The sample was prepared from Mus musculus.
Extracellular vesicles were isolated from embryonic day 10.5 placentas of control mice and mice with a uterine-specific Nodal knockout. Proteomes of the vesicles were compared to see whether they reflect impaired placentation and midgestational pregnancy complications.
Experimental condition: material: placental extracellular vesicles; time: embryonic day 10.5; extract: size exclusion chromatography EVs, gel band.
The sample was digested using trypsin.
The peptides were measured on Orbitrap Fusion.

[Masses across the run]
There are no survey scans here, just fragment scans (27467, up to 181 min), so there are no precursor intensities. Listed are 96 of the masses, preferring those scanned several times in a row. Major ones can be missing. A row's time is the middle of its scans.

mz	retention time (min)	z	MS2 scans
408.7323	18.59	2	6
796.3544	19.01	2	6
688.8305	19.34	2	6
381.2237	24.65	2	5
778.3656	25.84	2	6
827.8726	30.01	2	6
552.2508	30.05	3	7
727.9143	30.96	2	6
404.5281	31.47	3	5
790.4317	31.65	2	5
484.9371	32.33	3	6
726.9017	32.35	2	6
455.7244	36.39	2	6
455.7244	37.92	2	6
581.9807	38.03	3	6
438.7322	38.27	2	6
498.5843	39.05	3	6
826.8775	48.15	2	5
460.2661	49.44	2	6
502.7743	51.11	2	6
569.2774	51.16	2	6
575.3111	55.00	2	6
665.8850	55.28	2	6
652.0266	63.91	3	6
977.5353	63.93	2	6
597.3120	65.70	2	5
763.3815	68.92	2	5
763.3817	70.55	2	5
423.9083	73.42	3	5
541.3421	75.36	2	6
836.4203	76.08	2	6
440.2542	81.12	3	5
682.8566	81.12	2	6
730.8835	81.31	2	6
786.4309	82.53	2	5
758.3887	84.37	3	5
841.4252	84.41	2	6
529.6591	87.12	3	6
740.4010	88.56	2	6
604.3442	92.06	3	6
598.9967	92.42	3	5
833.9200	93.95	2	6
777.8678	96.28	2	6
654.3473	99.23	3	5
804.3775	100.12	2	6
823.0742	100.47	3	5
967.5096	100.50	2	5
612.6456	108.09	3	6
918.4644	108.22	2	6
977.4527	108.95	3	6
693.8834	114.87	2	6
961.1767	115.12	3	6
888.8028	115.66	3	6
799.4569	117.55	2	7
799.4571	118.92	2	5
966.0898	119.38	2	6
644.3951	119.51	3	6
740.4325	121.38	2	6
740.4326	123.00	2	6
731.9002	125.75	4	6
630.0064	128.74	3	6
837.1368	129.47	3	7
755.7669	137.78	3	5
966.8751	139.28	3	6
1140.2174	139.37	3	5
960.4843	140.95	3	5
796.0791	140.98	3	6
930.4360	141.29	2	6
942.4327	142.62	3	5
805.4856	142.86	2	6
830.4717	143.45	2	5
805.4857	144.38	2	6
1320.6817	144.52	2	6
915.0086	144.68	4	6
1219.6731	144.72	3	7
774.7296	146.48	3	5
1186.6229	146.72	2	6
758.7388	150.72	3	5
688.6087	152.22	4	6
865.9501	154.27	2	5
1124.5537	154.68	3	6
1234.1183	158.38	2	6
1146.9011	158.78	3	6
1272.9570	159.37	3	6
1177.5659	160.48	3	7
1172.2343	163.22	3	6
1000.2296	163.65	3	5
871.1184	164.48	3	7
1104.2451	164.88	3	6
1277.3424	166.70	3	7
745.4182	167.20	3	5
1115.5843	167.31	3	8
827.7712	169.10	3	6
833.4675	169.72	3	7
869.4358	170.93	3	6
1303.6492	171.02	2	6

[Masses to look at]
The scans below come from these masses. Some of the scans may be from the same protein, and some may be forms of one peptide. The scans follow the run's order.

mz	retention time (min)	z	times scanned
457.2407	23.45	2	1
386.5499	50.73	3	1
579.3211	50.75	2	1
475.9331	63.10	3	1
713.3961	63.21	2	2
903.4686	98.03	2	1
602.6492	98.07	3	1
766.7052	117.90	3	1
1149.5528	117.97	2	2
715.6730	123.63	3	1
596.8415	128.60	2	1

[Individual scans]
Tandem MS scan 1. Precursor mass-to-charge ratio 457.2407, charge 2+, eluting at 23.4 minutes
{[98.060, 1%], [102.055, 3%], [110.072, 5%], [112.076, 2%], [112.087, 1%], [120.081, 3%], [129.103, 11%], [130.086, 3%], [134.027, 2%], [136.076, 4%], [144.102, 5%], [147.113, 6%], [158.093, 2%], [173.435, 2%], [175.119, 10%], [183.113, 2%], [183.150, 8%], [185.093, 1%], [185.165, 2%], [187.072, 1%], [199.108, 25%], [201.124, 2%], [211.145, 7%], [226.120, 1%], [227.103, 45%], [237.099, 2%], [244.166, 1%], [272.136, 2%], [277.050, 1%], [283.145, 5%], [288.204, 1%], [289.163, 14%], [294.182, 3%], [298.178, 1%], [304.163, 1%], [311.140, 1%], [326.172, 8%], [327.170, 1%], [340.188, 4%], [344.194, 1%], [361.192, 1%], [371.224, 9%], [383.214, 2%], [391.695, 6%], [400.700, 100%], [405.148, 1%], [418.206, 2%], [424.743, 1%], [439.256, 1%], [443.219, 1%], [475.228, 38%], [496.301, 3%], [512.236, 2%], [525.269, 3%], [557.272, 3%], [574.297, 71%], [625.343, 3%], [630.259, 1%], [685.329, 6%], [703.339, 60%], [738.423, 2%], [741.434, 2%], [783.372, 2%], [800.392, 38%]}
Explained peaks: 175.119 -> y1; 289.163 -> y2; 418.206 -> y3; 475.228 -> y4; 574.297 -> y5; 703.339 -> y6; 800.392 -> y7; 400.700 -> y7²⁺; 211.145 -> b2; 340.188 -> b3; 439.256 -> b4; 158.093 -> y1-NH3; 272.136 -> y2-NH3; 557.272 -> y5-NH3; 685.329 -> y6-H2O; 783.372 -> y7-NH3; 391.695 -> y7-H2O²⁺; 183.150 -> a2; 187.072 -> internal GE; 199.108 -> internal PE-CO; 227.103 -> internal PE; 326.172 -> internal PEV; 512.236 -> internal PEVGE; 102.055 -> E immonium; 112.087 -> R-NH3 immonium; 327.170 -> internal PEV+i
Assignment: IPEVGENR (confident, 99%)
Protein: N-acetyllactosaminide alpha-1,3-galactosyltransferase (Ggta1, P23336)

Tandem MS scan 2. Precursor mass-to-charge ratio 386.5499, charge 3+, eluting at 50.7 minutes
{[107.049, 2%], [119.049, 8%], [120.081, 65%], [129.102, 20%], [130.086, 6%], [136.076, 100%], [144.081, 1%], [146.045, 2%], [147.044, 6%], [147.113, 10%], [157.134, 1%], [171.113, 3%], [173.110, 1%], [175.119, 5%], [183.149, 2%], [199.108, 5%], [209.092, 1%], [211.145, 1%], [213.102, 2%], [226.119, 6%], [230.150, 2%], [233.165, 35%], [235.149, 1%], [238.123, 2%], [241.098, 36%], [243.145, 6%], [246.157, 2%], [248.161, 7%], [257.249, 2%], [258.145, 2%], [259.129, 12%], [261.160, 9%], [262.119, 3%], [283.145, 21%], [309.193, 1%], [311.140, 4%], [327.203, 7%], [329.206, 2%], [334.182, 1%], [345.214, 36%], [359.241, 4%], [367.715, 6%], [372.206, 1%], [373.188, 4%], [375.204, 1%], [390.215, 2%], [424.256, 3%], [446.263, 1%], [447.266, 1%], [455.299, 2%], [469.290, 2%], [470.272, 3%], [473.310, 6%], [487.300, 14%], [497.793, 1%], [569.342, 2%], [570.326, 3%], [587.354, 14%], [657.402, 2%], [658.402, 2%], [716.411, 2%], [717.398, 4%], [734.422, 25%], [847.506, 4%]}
Explained peaks: 147.113 -> y1; 248.161 -> y2; 345.214 -> y3; 173.110 -> y3²⁺; 473.310 -> y4; 587.354 -> y5; 734.422 -> y6; 367.715 -> y6²⁺; 847.506 -> y7; 424.256 -> y7²⁺; 497.793 -> y8²⁺; 311.140 -> b2; 129.102 -> y1-H2O; 130.086 -> y1-NH3; 230.150 -> y2-H2O; 327.203 -> y3-H2O; 455.299 -> y4-H2O; 569.342 -> y5-H2O; 570.326 -> y5-NH3; 716.411 -> y6-H2O; 717.398 -> y6-NH3; 283.145 -> a2; 171.113 -> internal PT-CO; 199.108 -> internal PT; 233.165 -> internal FL-CO; 243.145 -> internal NK; 261.160 -> internal FL; 262.119 -> internal FN; 375.204 -> internal LFN; 390.215 -> internal FNK; 120.081 -> F immonium; 136.076 -> Y immonium
Assignment: YFLFNKPTK (confident, 99%)
Protein: N-acetyllactosaminide alpha-1,3-galactosyltransferase (Ggta1, P23336)

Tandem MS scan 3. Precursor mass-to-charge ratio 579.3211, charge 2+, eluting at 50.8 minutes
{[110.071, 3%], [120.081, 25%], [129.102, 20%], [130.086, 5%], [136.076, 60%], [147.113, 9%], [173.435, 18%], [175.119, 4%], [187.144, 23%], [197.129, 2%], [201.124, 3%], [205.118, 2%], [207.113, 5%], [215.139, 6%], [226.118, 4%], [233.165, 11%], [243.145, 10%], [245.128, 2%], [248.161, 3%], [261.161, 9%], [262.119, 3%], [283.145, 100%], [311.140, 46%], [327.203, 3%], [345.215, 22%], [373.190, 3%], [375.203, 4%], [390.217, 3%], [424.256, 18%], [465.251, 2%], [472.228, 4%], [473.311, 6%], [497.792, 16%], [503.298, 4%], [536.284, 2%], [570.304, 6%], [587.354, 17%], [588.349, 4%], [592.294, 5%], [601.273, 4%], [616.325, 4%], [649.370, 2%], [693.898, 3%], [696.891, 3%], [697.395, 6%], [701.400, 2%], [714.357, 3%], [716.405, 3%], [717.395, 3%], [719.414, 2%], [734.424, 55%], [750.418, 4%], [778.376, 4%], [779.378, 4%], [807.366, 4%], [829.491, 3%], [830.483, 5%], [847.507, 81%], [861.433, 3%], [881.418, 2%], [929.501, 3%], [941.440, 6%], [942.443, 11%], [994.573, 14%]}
The same neutral mass as scan 2, at another charge and at about the same time. The peaks in common include scan 2's y2, y3, y4, y5, y6, y7, y7²⁺ and y8²⁺.
Explained peaks: 147.113 -> y1; 248.161 -> y2; 345.215 -> y3; 473.311 -> y4; 587.354 -> y5; 734.424 -> y6; 847.507 -> y7; 424.256 -> y7²⁺; 994.573 -> y8; 497.792 -> y8²⁺; 311.140 -> b2; 129.102 -> y1-H2O; 130.086 -> y1-NH3; 327.203 -> y3-H2O; 717.395 -> y6-NH3; 829.491 -> y7-H2O; 830.483 -> y7-NH3; 283.145 -> a2; 233.165 -> internal FL-CO; 243.145 -> internal NK; 261.161 -> internal FL; 262.119 -> internal FN; 375.203 -> internal LFN; 390.217 -> internal FNK; 503.298 -> internal LFNK; 120.081 -> F immonium; 136.076 -> Y immonium; 588.349 -> y5+i
Assignment: YFLFNKPTK (confident, 99%)
Protein: N-acetyllactosaminide alpha-1,3-galactosyltransferase (Ggta1, P23336)

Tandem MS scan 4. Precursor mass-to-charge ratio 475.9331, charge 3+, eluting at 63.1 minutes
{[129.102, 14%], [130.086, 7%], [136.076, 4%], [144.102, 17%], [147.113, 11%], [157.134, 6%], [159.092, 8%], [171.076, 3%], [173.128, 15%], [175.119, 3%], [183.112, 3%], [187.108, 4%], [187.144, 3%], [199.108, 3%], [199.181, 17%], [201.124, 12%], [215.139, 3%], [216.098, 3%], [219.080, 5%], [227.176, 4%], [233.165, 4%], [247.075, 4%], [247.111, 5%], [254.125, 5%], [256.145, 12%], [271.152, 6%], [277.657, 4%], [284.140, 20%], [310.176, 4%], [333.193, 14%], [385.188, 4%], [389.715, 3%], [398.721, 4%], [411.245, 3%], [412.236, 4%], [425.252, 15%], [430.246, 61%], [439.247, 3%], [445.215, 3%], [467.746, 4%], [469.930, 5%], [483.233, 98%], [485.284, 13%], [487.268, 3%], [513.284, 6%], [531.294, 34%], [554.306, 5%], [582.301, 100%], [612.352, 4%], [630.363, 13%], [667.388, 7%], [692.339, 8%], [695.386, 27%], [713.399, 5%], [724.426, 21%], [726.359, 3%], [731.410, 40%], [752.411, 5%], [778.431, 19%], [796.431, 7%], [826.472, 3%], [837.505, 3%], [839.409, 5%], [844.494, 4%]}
Explained peaks: 147.113 -> y1; 333.193 -> y2; 430.246 -> y3; 531.294 -> y4; 630.363 -> y5; 731.410 -> y6; 844.494 -> y7; 271.152 -> b2; 483.233 -> b4; 582.301 -> b5; 695.386 -> b6; 796.431 -> b7; 398.721 -> b7²⁺; 129.102 -> y1-H2O; 130.086 -> y1-NH3; 412.236 -> y3-H2O; 513.284 -> y4-H2O; 612.352 -> y5-H2O; 713.399 -> y6-H2O; 254.125 -> b2-NH3; 389.715 -> b7-H2O²⁺; 439.247 -> b8-H2O²⁺; 554.306 -> a5; 667.388 -> a6; 469.930 -> p-H2O³⁺; 173.128 -> internal TV-CO; 183.112 -> internal TV-H2O; 187.144 -> internal LT-CO; 199.108 -> internal TP; 201.124 -> internal TV; 215.139 -> internal LT; 256.145 -> internal PW-CO; 284.140 -> internal PW; 385.188 -> internal TPW; 159.092 -> W immonium
Assignment: NRPDVLTVTPWK (confident, 99%)
Protein: N-acetyllactosaminide alpha-1,3-galactosyltransferase (Ggta1, P23336)

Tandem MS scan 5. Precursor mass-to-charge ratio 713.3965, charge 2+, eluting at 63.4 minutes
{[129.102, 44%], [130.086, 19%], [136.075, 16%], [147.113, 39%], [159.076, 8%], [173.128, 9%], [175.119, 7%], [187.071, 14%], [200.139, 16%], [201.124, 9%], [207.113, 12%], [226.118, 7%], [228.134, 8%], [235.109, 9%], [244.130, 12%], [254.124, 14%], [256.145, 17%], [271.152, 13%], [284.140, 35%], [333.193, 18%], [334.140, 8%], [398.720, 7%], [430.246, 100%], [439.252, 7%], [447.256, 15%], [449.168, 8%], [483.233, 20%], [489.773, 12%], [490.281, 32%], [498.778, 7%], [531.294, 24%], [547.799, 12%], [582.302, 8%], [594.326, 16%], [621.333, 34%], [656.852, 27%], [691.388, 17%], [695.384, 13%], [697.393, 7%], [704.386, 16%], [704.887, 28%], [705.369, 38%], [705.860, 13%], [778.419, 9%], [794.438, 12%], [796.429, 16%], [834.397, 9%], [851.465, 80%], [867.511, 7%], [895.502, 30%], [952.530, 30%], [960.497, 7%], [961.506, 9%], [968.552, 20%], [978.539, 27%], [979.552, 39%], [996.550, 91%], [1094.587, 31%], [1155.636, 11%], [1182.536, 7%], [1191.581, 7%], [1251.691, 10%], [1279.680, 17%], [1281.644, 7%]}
The same neutral mass as scan 4, in a different charge state and at about the same time. Shared peaks include scan 4's b5, b6, b7, b7²⁺, y1, y2, y3 and y4.
Explained peaks: 147.113 -> y1; 333.193 -> y2; 430.246 -> y3; 531.294 -> y4; 1155.636 -> y10; 271.152 -> b2; 483.233 -> b4; 582.302 -> b5; 695.384 -> b6; 796.429 -> b7; 398.720 -> b7²⁺; 895.502 -> b8; 996.550 -> b9; 498.778 -> b9²⁺; 1279.680 -> b11; 129.102 -> y1-H2O; 130.086 -> y1-NH3; 254.124 -> b2-NH3; 778.419 -> b7-H2O; 439.252 -> b8-H2O²⁺; 978.539 -> b9-H2O; 489.773 -> b9-H2O²⁺; 867.511 -> a8; 968.552 -> a9; 1251.691 -> a11; 704.386 -> p-H2O²⁺; 704.887 -> p-NH3²⁺; 173.128 -> internal TV-CO; 201.124 -> internal TV; 256.145 -> internal PW-CO; 284.140 -> internal PW
Assignment: NRPDVLTVTPWK (confident, 99%)
Protein: N-acetyllactosaminide alpha-1,3-galactosyltransferase (Ggta1, P23336)

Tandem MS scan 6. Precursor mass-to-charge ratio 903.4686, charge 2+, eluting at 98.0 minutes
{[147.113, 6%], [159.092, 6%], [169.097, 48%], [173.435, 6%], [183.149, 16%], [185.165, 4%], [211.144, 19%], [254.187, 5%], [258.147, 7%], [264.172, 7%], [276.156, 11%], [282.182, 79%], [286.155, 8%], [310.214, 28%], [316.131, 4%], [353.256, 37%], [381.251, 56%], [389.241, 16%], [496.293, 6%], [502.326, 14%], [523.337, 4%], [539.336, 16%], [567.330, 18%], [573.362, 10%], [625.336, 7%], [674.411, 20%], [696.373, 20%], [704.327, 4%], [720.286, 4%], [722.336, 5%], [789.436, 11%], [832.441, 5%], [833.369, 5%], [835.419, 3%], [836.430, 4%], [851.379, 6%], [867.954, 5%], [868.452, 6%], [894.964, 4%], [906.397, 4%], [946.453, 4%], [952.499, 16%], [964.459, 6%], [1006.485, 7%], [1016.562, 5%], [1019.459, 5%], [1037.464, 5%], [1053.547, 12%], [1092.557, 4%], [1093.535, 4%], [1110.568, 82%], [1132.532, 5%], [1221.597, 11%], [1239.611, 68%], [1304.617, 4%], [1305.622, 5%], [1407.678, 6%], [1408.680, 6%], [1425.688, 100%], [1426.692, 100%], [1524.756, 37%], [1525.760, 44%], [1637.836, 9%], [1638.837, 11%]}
Explained peaks: 147.113 -> y1; 276.156 -> y2; 389.241 -> y3; 502.326 -> y4; 573.362 -> y5; 674.411 -> y6; 789.436 -> y7; 952.499 -> y8; 1053.547 -> y9; 1110.568 -> y10; 1239.611 -> y11; 1425.688 -> y12; 1524.756 -> y13; 1637.836 -> y14; 867.954 -> y15²⁺; 169.097 -> b2; 282.182 -> b3; 381.251 -> b4; 567.330 -> b5; 696.373 -> b6; 1132.532 -> b10; 1304.617 -> b12; 258.147 -> y2-H2O; 1092.557 -> y10-H2O; 1093.535 -> y10-NH3; 1221.597 -> y11-H2O; 1407.678 -> y12-H2O; 264.172 -> b3-H2O; 836.430 -> b8-H2O; 254.187 -> a3; 353.256 -> a4; 539.336 -> a5; 894.964 -> p-NH3²⁺; 183.149 -> internal PI-CO; 211.144 -> internal PI; 286.155 -> internal VW; 310.214 -> internal PIV; 316.131 -> internal WE; 496.293 -> internal PIVW; 625.336 -> internal PIVWE; 159.092 -> W immonium; 868.452 -> y15²⁺+i; 1305.622 -> b12+i; 1408.680 -> y12-H2O+i; 1426.692 -> y12+i; 1525.760 -> y13+i; 1638.837 -> y14+i
Assignment: APIVWEGTYDTALLEK (confident, 99%)
Protein: N-acetyllactosaminide alpha-1,3-galactosyltransferase (Ggta1, P23336)

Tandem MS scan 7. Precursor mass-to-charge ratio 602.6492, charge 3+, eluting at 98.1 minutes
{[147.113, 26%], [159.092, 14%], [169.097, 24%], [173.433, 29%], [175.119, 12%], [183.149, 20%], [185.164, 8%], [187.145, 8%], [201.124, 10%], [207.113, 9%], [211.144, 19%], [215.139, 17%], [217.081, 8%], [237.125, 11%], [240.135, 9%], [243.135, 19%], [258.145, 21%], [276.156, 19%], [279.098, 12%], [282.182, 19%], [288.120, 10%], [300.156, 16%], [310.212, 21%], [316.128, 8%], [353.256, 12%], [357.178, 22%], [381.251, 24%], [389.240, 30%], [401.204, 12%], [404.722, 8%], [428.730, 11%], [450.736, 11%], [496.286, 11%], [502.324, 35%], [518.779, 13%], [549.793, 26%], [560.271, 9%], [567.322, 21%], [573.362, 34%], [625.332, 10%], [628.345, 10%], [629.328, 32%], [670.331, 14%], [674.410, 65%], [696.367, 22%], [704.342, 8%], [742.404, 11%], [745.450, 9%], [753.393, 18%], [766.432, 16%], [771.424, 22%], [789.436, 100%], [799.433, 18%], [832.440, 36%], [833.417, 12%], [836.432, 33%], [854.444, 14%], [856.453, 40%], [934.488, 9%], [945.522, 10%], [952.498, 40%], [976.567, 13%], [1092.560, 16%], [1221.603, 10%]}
The same neutral mass as scan 6, at another charge and at about the same time. Recurring here: scan 6's y1, y2, y3, y4, y5, y6, y7 and y8.
Explained peaks: 147.113 -> y1; 276.156 -> y2; 389.240 -> y3; 502.324 -> y4; 573.362 -> y5; 674.410 -> y6; 789.436 -> y7; 952.498 -> y8; 169.097 -> b2; 282.182 -> b3; 381.251 -> b4; 696.367 -> b6; 753.393 -> b7; 854.444 -> b8; 258.145 -> y2-H2O; 771.424 -> y7-H2O; 934.488 -> y8-H2O; 1092.560 -> y10-H2O; 1221.603 -> y11-H2O; 704.342 -> y12-H2O²⁺; 836.432 -> b8-H2O; 353.256 -> a4; 183.149 -> internal PI-CO; 211.144 -> internal PI; 215.139 -> internal LE-CO; 217.081 -> internal DT; 243.135 -> internal LE; 279.098 -> internal YD; 288.120 -> internal EGT; 310.212 -> internal PIV; 316.128 -> internal WE; 401.204 -> internal DTAL; 496.286 -> internal PIVW; 625.332 -> internal PIVWE; 159.092 -> W immonium
Assignment: APIVWEGTYDTALLEK (confident, 99%)
Protein: N-acetyllactosaminide alpha-1,3-galactosyltransferase (Ggta1, P23336)

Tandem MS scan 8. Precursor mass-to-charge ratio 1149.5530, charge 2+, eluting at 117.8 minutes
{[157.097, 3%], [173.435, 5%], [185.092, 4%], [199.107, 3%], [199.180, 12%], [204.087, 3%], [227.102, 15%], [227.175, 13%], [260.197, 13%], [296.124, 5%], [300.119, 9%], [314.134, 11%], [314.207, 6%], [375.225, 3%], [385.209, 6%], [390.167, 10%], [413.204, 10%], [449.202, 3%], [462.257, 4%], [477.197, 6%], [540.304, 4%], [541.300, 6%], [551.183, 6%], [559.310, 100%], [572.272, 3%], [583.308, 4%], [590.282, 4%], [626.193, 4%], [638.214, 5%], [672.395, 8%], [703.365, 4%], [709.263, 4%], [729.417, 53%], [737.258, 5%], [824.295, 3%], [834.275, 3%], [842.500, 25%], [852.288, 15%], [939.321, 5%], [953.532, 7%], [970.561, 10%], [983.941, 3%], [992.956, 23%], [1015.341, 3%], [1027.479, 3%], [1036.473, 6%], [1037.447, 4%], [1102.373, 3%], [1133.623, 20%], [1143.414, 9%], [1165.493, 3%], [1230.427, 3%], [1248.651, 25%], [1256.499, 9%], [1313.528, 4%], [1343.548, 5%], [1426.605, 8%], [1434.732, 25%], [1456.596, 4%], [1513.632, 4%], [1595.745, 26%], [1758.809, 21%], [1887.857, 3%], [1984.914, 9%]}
Explained peaks: 260.197 -> y2; 375.225 -> y3; 462.257 -> y4; 559.310 -> y5; 672.395 -> y6; 729.417 -> y7; 842.500 -> y8; 970.561 -> y9; 1133.623 -> y10; 1248.651 -> y11; 1434.732 -> y12; 1595.745 -> y13; 1758.809 -> y14; 1887.857 -> y15; 1984.914 -> y16; 992.956 -> y16²⁺; 1036.473 -> y17²⁺; 227.175 -> b2; 314.207 -> b3; 540.304 -> b5; 703.365 -> b6; 1165.493 -> b9; 541.300 -> y5-H2O; 953.532 -> y9-NH3; 199.180 -> a2; 157.097 -> internal SP-CO; 185.092 -> internal SP; 199.107 -> internal PE-CO; 227.102 -> internal PE; 296.124 -> internal SPE-H2O; 300.119 -> internal PSD; 314.134 -> internal SPE; 390.167 -> internal PEY; 413.204 -> internal LPSD; 477.197 -> internal SPEY; 551.183 -> internal PEYC[+58.0055]; 626.193 -> internal YC[+58.0055]WD; 737.258 -> internal PEYC[+58.0055]W; 852.288 -> internal PEYC[+58.0055]WD
Assignment: ILSPEYC[+58.0055]WDYQIGLPSDIK (probable, 90%)
Protein: N-acetyllactosaminide alpha-1,3-galactosyltransferase (Ggta1, P23336)

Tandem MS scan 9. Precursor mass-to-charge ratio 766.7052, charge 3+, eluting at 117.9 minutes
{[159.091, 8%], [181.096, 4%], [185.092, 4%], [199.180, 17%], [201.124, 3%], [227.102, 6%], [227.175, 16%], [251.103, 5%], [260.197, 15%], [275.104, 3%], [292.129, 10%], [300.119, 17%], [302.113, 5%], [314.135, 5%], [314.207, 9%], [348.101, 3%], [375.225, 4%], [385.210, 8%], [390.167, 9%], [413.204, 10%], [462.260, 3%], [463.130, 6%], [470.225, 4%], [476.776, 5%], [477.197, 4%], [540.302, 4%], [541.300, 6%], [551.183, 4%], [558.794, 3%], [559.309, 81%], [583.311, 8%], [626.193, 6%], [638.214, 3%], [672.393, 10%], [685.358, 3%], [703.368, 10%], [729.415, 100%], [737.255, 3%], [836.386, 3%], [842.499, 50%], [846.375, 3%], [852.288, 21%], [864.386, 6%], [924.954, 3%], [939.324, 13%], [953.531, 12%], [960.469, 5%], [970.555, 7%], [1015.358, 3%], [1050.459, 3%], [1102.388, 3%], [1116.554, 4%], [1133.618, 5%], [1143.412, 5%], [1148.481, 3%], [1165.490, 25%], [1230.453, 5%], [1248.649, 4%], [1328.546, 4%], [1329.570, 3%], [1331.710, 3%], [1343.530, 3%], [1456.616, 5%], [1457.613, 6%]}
Same neutral mass as scan 8, at another charge and at about the same time. The peaks in common include scan 8's y4, y5, y6, y7, y8, y9, y10 and y11.
Explained peaks: 260.197 -> y2; 375.225 -> y3; 462.260 -> y4; 559.309 -> y5; 672.393 -> y6; 729.415 -> y7; 842.499 -> y8; 970.555 -> y9; 1133.618 -> y10; 1248.649 -> y11; 227.175 -> b2; 314.207 -> b3; 540.302 -> b5; 703.368 -> b6; 864.386 -> b7; 1050.459 -> b8; 1165.490 -> b9; 1328.546 -> b10; 1456.616 -> b11; 541.300 -> y5-H2O; 953.531 -> y9-NH3; 476.776 -> y9-H2O²⁺; 558.794 -> y10-NH3²⁺; 685.358 -> b6-H2O; 846.375 -> b7-H2O; 199.180 -> a2; 836.386 -> a7; 185.092 -> internal SP; 201.124 -> internal LS; 227.102 -> internal PE; 292.129 -> internal YQ; 300.119 -> internal PSD; 302.113 -> internal WD; 314.135 -> internal SPE; 348.101 -> internal C[+58.0055]W; 390.167 -> internal PEY; 413.204 -> internal LPSD; 463.130 -> internal C[+58.0055]WD; 477.197 -> internal SPEY; 551.183 -> internal PEYC[+58.0055]; 626.193 -> internal YC[+58.0055]WD; 737.255 -> internal PEYC[+58.0055]W; 852.288 -> internal PEYC[+58.0055]WD; 159.091 -> W immonium; 1329.570 -> b10+i; 1457.613 -> b11+i
Assignment: ILSPEYC[+58.0055]WDYQIGLPSDIK (probable, 90%)
Protein: N-acetyllactosaminide alpha-1,3-galactosyltransferase (Ggta1, P23336)

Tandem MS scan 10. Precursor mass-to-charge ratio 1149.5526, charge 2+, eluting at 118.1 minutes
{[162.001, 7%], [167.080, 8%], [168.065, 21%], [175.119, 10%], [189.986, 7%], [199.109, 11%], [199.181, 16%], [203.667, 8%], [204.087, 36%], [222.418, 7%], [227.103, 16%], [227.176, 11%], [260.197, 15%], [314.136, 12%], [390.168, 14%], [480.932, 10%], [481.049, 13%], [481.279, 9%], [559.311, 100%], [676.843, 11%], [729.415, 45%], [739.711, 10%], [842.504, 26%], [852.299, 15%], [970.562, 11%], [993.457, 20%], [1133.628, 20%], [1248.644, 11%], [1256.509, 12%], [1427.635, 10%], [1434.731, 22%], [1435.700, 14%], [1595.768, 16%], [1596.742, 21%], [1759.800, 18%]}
Same precursor as scan 8 and at about the same time. The peaks in common include that scan's y5, y7, y8, y9, y10, y11, y12 and y13.
Explained peaks: 260.197 -> y2; 559.311 -> y5; 729.415 -> y7; 842.504 -> y8; 970.562 -> y9; 1133.628 -> y10; 1248.644 -> y11; 1434.731 -> y12; 1595.768 -> y13; 227.176 -> b2; 199.181 -> a2; 199.109 -> internal PE-CO; 227.103 -> internal PE; 314.136 -> internal SPE; 390.168 -> internal PEY; 852.299 -> internal PEYC[+58.0055]WD
Assignment: ILSPEYC[+58.0055]WDYQIGLPSDIK (probable, 90%)
Protein: N-acetyllactosaminide alpha-1,3-galactosyltransferase (Ggta1, P23336)

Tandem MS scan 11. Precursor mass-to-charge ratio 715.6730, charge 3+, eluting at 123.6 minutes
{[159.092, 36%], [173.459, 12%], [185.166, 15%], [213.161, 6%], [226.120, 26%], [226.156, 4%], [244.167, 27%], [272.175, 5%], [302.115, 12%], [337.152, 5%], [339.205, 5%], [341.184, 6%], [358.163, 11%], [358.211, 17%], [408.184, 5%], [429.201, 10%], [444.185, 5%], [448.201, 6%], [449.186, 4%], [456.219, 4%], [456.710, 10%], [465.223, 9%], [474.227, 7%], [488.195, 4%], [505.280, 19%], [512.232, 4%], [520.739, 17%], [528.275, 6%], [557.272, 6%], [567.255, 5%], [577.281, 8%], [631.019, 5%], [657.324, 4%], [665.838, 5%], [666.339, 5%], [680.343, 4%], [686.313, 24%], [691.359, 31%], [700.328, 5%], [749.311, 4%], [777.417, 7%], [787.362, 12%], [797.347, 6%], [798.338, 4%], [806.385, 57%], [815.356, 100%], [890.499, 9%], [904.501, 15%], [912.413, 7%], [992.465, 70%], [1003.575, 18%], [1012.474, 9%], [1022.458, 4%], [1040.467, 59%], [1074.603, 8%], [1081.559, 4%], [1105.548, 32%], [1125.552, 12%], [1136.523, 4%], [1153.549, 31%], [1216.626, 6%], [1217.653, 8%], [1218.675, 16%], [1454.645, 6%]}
Explained peaks: 244.167 -> y2; 358.211 -> y3; 505.280 -> y4; 691.359 -> y5; 806.385 -> y6; 992.465 -> y7; 1105.548 -> y8; 665.838 -> y10²⁺; 444.185 -> b4; 557.272 -> b5; 686.313 -> b6; 815.356 -> b7; 408.184 -> b7²⁺; 912.413 -> b8; 456.710 -> b8²⁺; 1040.467 -> b9; 520.739 -> b9²⁺; 1153.549 -> b10; 577.281 -> b10²⁺; 1454.645 -> b12; 226.156 -> y2-H2O; 341.184 -> y3-NH3; 657.324 -> y10-NH3²⁺; 797.347 -> b7-H2O; 798.338 -> b7-NH3; 448.201 -> b8-NH3²⁺; 1022.458 -> b9-H2O; 512.232 -> b9-NH3²⁺; 1136.523 -> b10-NH3; 787.362 -> a7; 1012.474 -> a9; 1125.552 -> a10; 226.120 -> internal PQ; 302.115 -> internal WD; 339.205 -> internal PQL; 449.186 -> internal DWF; 488.195 -> internal WDW; 528.275 -> internal RIEE; 159.092 -> W immonium; 666.339 -> y10²⁺+i
Assignment: N[Deamidated]GDRIEEPQLWDWFNPK (probable, 95%)
Protein: N-acetyllactosaminide alpha-1,3-galactosyltransferase (Ggta1, P23336)

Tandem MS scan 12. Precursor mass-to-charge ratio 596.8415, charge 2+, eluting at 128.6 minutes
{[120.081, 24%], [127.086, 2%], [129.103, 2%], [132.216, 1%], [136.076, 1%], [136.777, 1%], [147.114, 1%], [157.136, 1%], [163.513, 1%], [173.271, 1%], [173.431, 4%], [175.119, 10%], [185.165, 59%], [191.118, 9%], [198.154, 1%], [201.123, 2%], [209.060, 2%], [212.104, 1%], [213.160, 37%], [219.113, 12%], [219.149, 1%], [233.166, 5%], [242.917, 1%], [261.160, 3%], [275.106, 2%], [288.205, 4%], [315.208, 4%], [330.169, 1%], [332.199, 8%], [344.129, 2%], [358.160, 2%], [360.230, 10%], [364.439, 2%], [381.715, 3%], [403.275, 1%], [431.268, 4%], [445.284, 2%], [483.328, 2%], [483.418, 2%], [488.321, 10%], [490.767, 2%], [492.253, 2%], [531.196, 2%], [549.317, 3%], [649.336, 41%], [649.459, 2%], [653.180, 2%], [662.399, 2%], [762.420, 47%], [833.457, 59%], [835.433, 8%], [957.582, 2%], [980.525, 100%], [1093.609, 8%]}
Explained peaks: 175.119 -> y1; 288.205 -> y2; 488.321 -> y4; 649.336 -> y5; 762.420 -> y6; 381.715 -> y6²⁺; 833.457 -> y7; 980.525 -> y8; 490.767 -> y8²⁺; 1093.609 -> y9; 213.160 -> b2; 360.230 -> b3; 431.268 -> b4; 185.165 -> a2; 403.275 -> a4; 191.118 -> internal FA-CO; 201.123 -> internal SL; 219.113 -> internal FA; 233.166 -> internal LF-CO; 261.160 -> internal LF; 275.106 -> internal LC[+58.0055]; 332.199 -> internal LFA; 445.284 -> internal LFAL; 120.081 -> F immonium
Assignment: VLFALC[+58.0055]SLLR (probable, 90%)
Protein: Nucleotide exchange factor SIL1 (Sil1, Q9EPK6)

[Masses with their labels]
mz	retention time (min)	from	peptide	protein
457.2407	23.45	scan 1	IPEVGENR	Ggta1
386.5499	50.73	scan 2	YFLFNKPTK	Ggta1
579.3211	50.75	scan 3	YFLFNKPTK	Ggta1
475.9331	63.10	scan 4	NRPDVLTVTPWK	Ggta1
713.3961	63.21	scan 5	NRPDVLTVTPWK	Ggta1
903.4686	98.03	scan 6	APIVWEGTYDTALLEK	Ggta1
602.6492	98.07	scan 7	APIVWEGTYDTALLEK	Ggta1
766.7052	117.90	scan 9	ILSPEYC[+58.0055]WDYQIGLPSDIK	Ggta1
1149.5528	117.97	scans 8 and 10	ILSPEYC[+58.0055]WDYQIGLPSDIK	Ggta1
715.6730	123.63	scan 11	N[Deamidated]GDRIEEPQLWDWFNPK	Ggta1
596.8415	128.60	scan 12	VLFALC[+58.0055]SLLR	Sil1

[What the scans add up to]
- Scans 1, 2, 3, 4, 5, 6, 7, 8, 9, 10 and 11: 6 peptides of N-acetyllactosaminide alpha-1,3-galactosyltransferase (Ggta1, P23336). These scans cover residues 63-70, 102-146 and 349-376 of its 394 residues.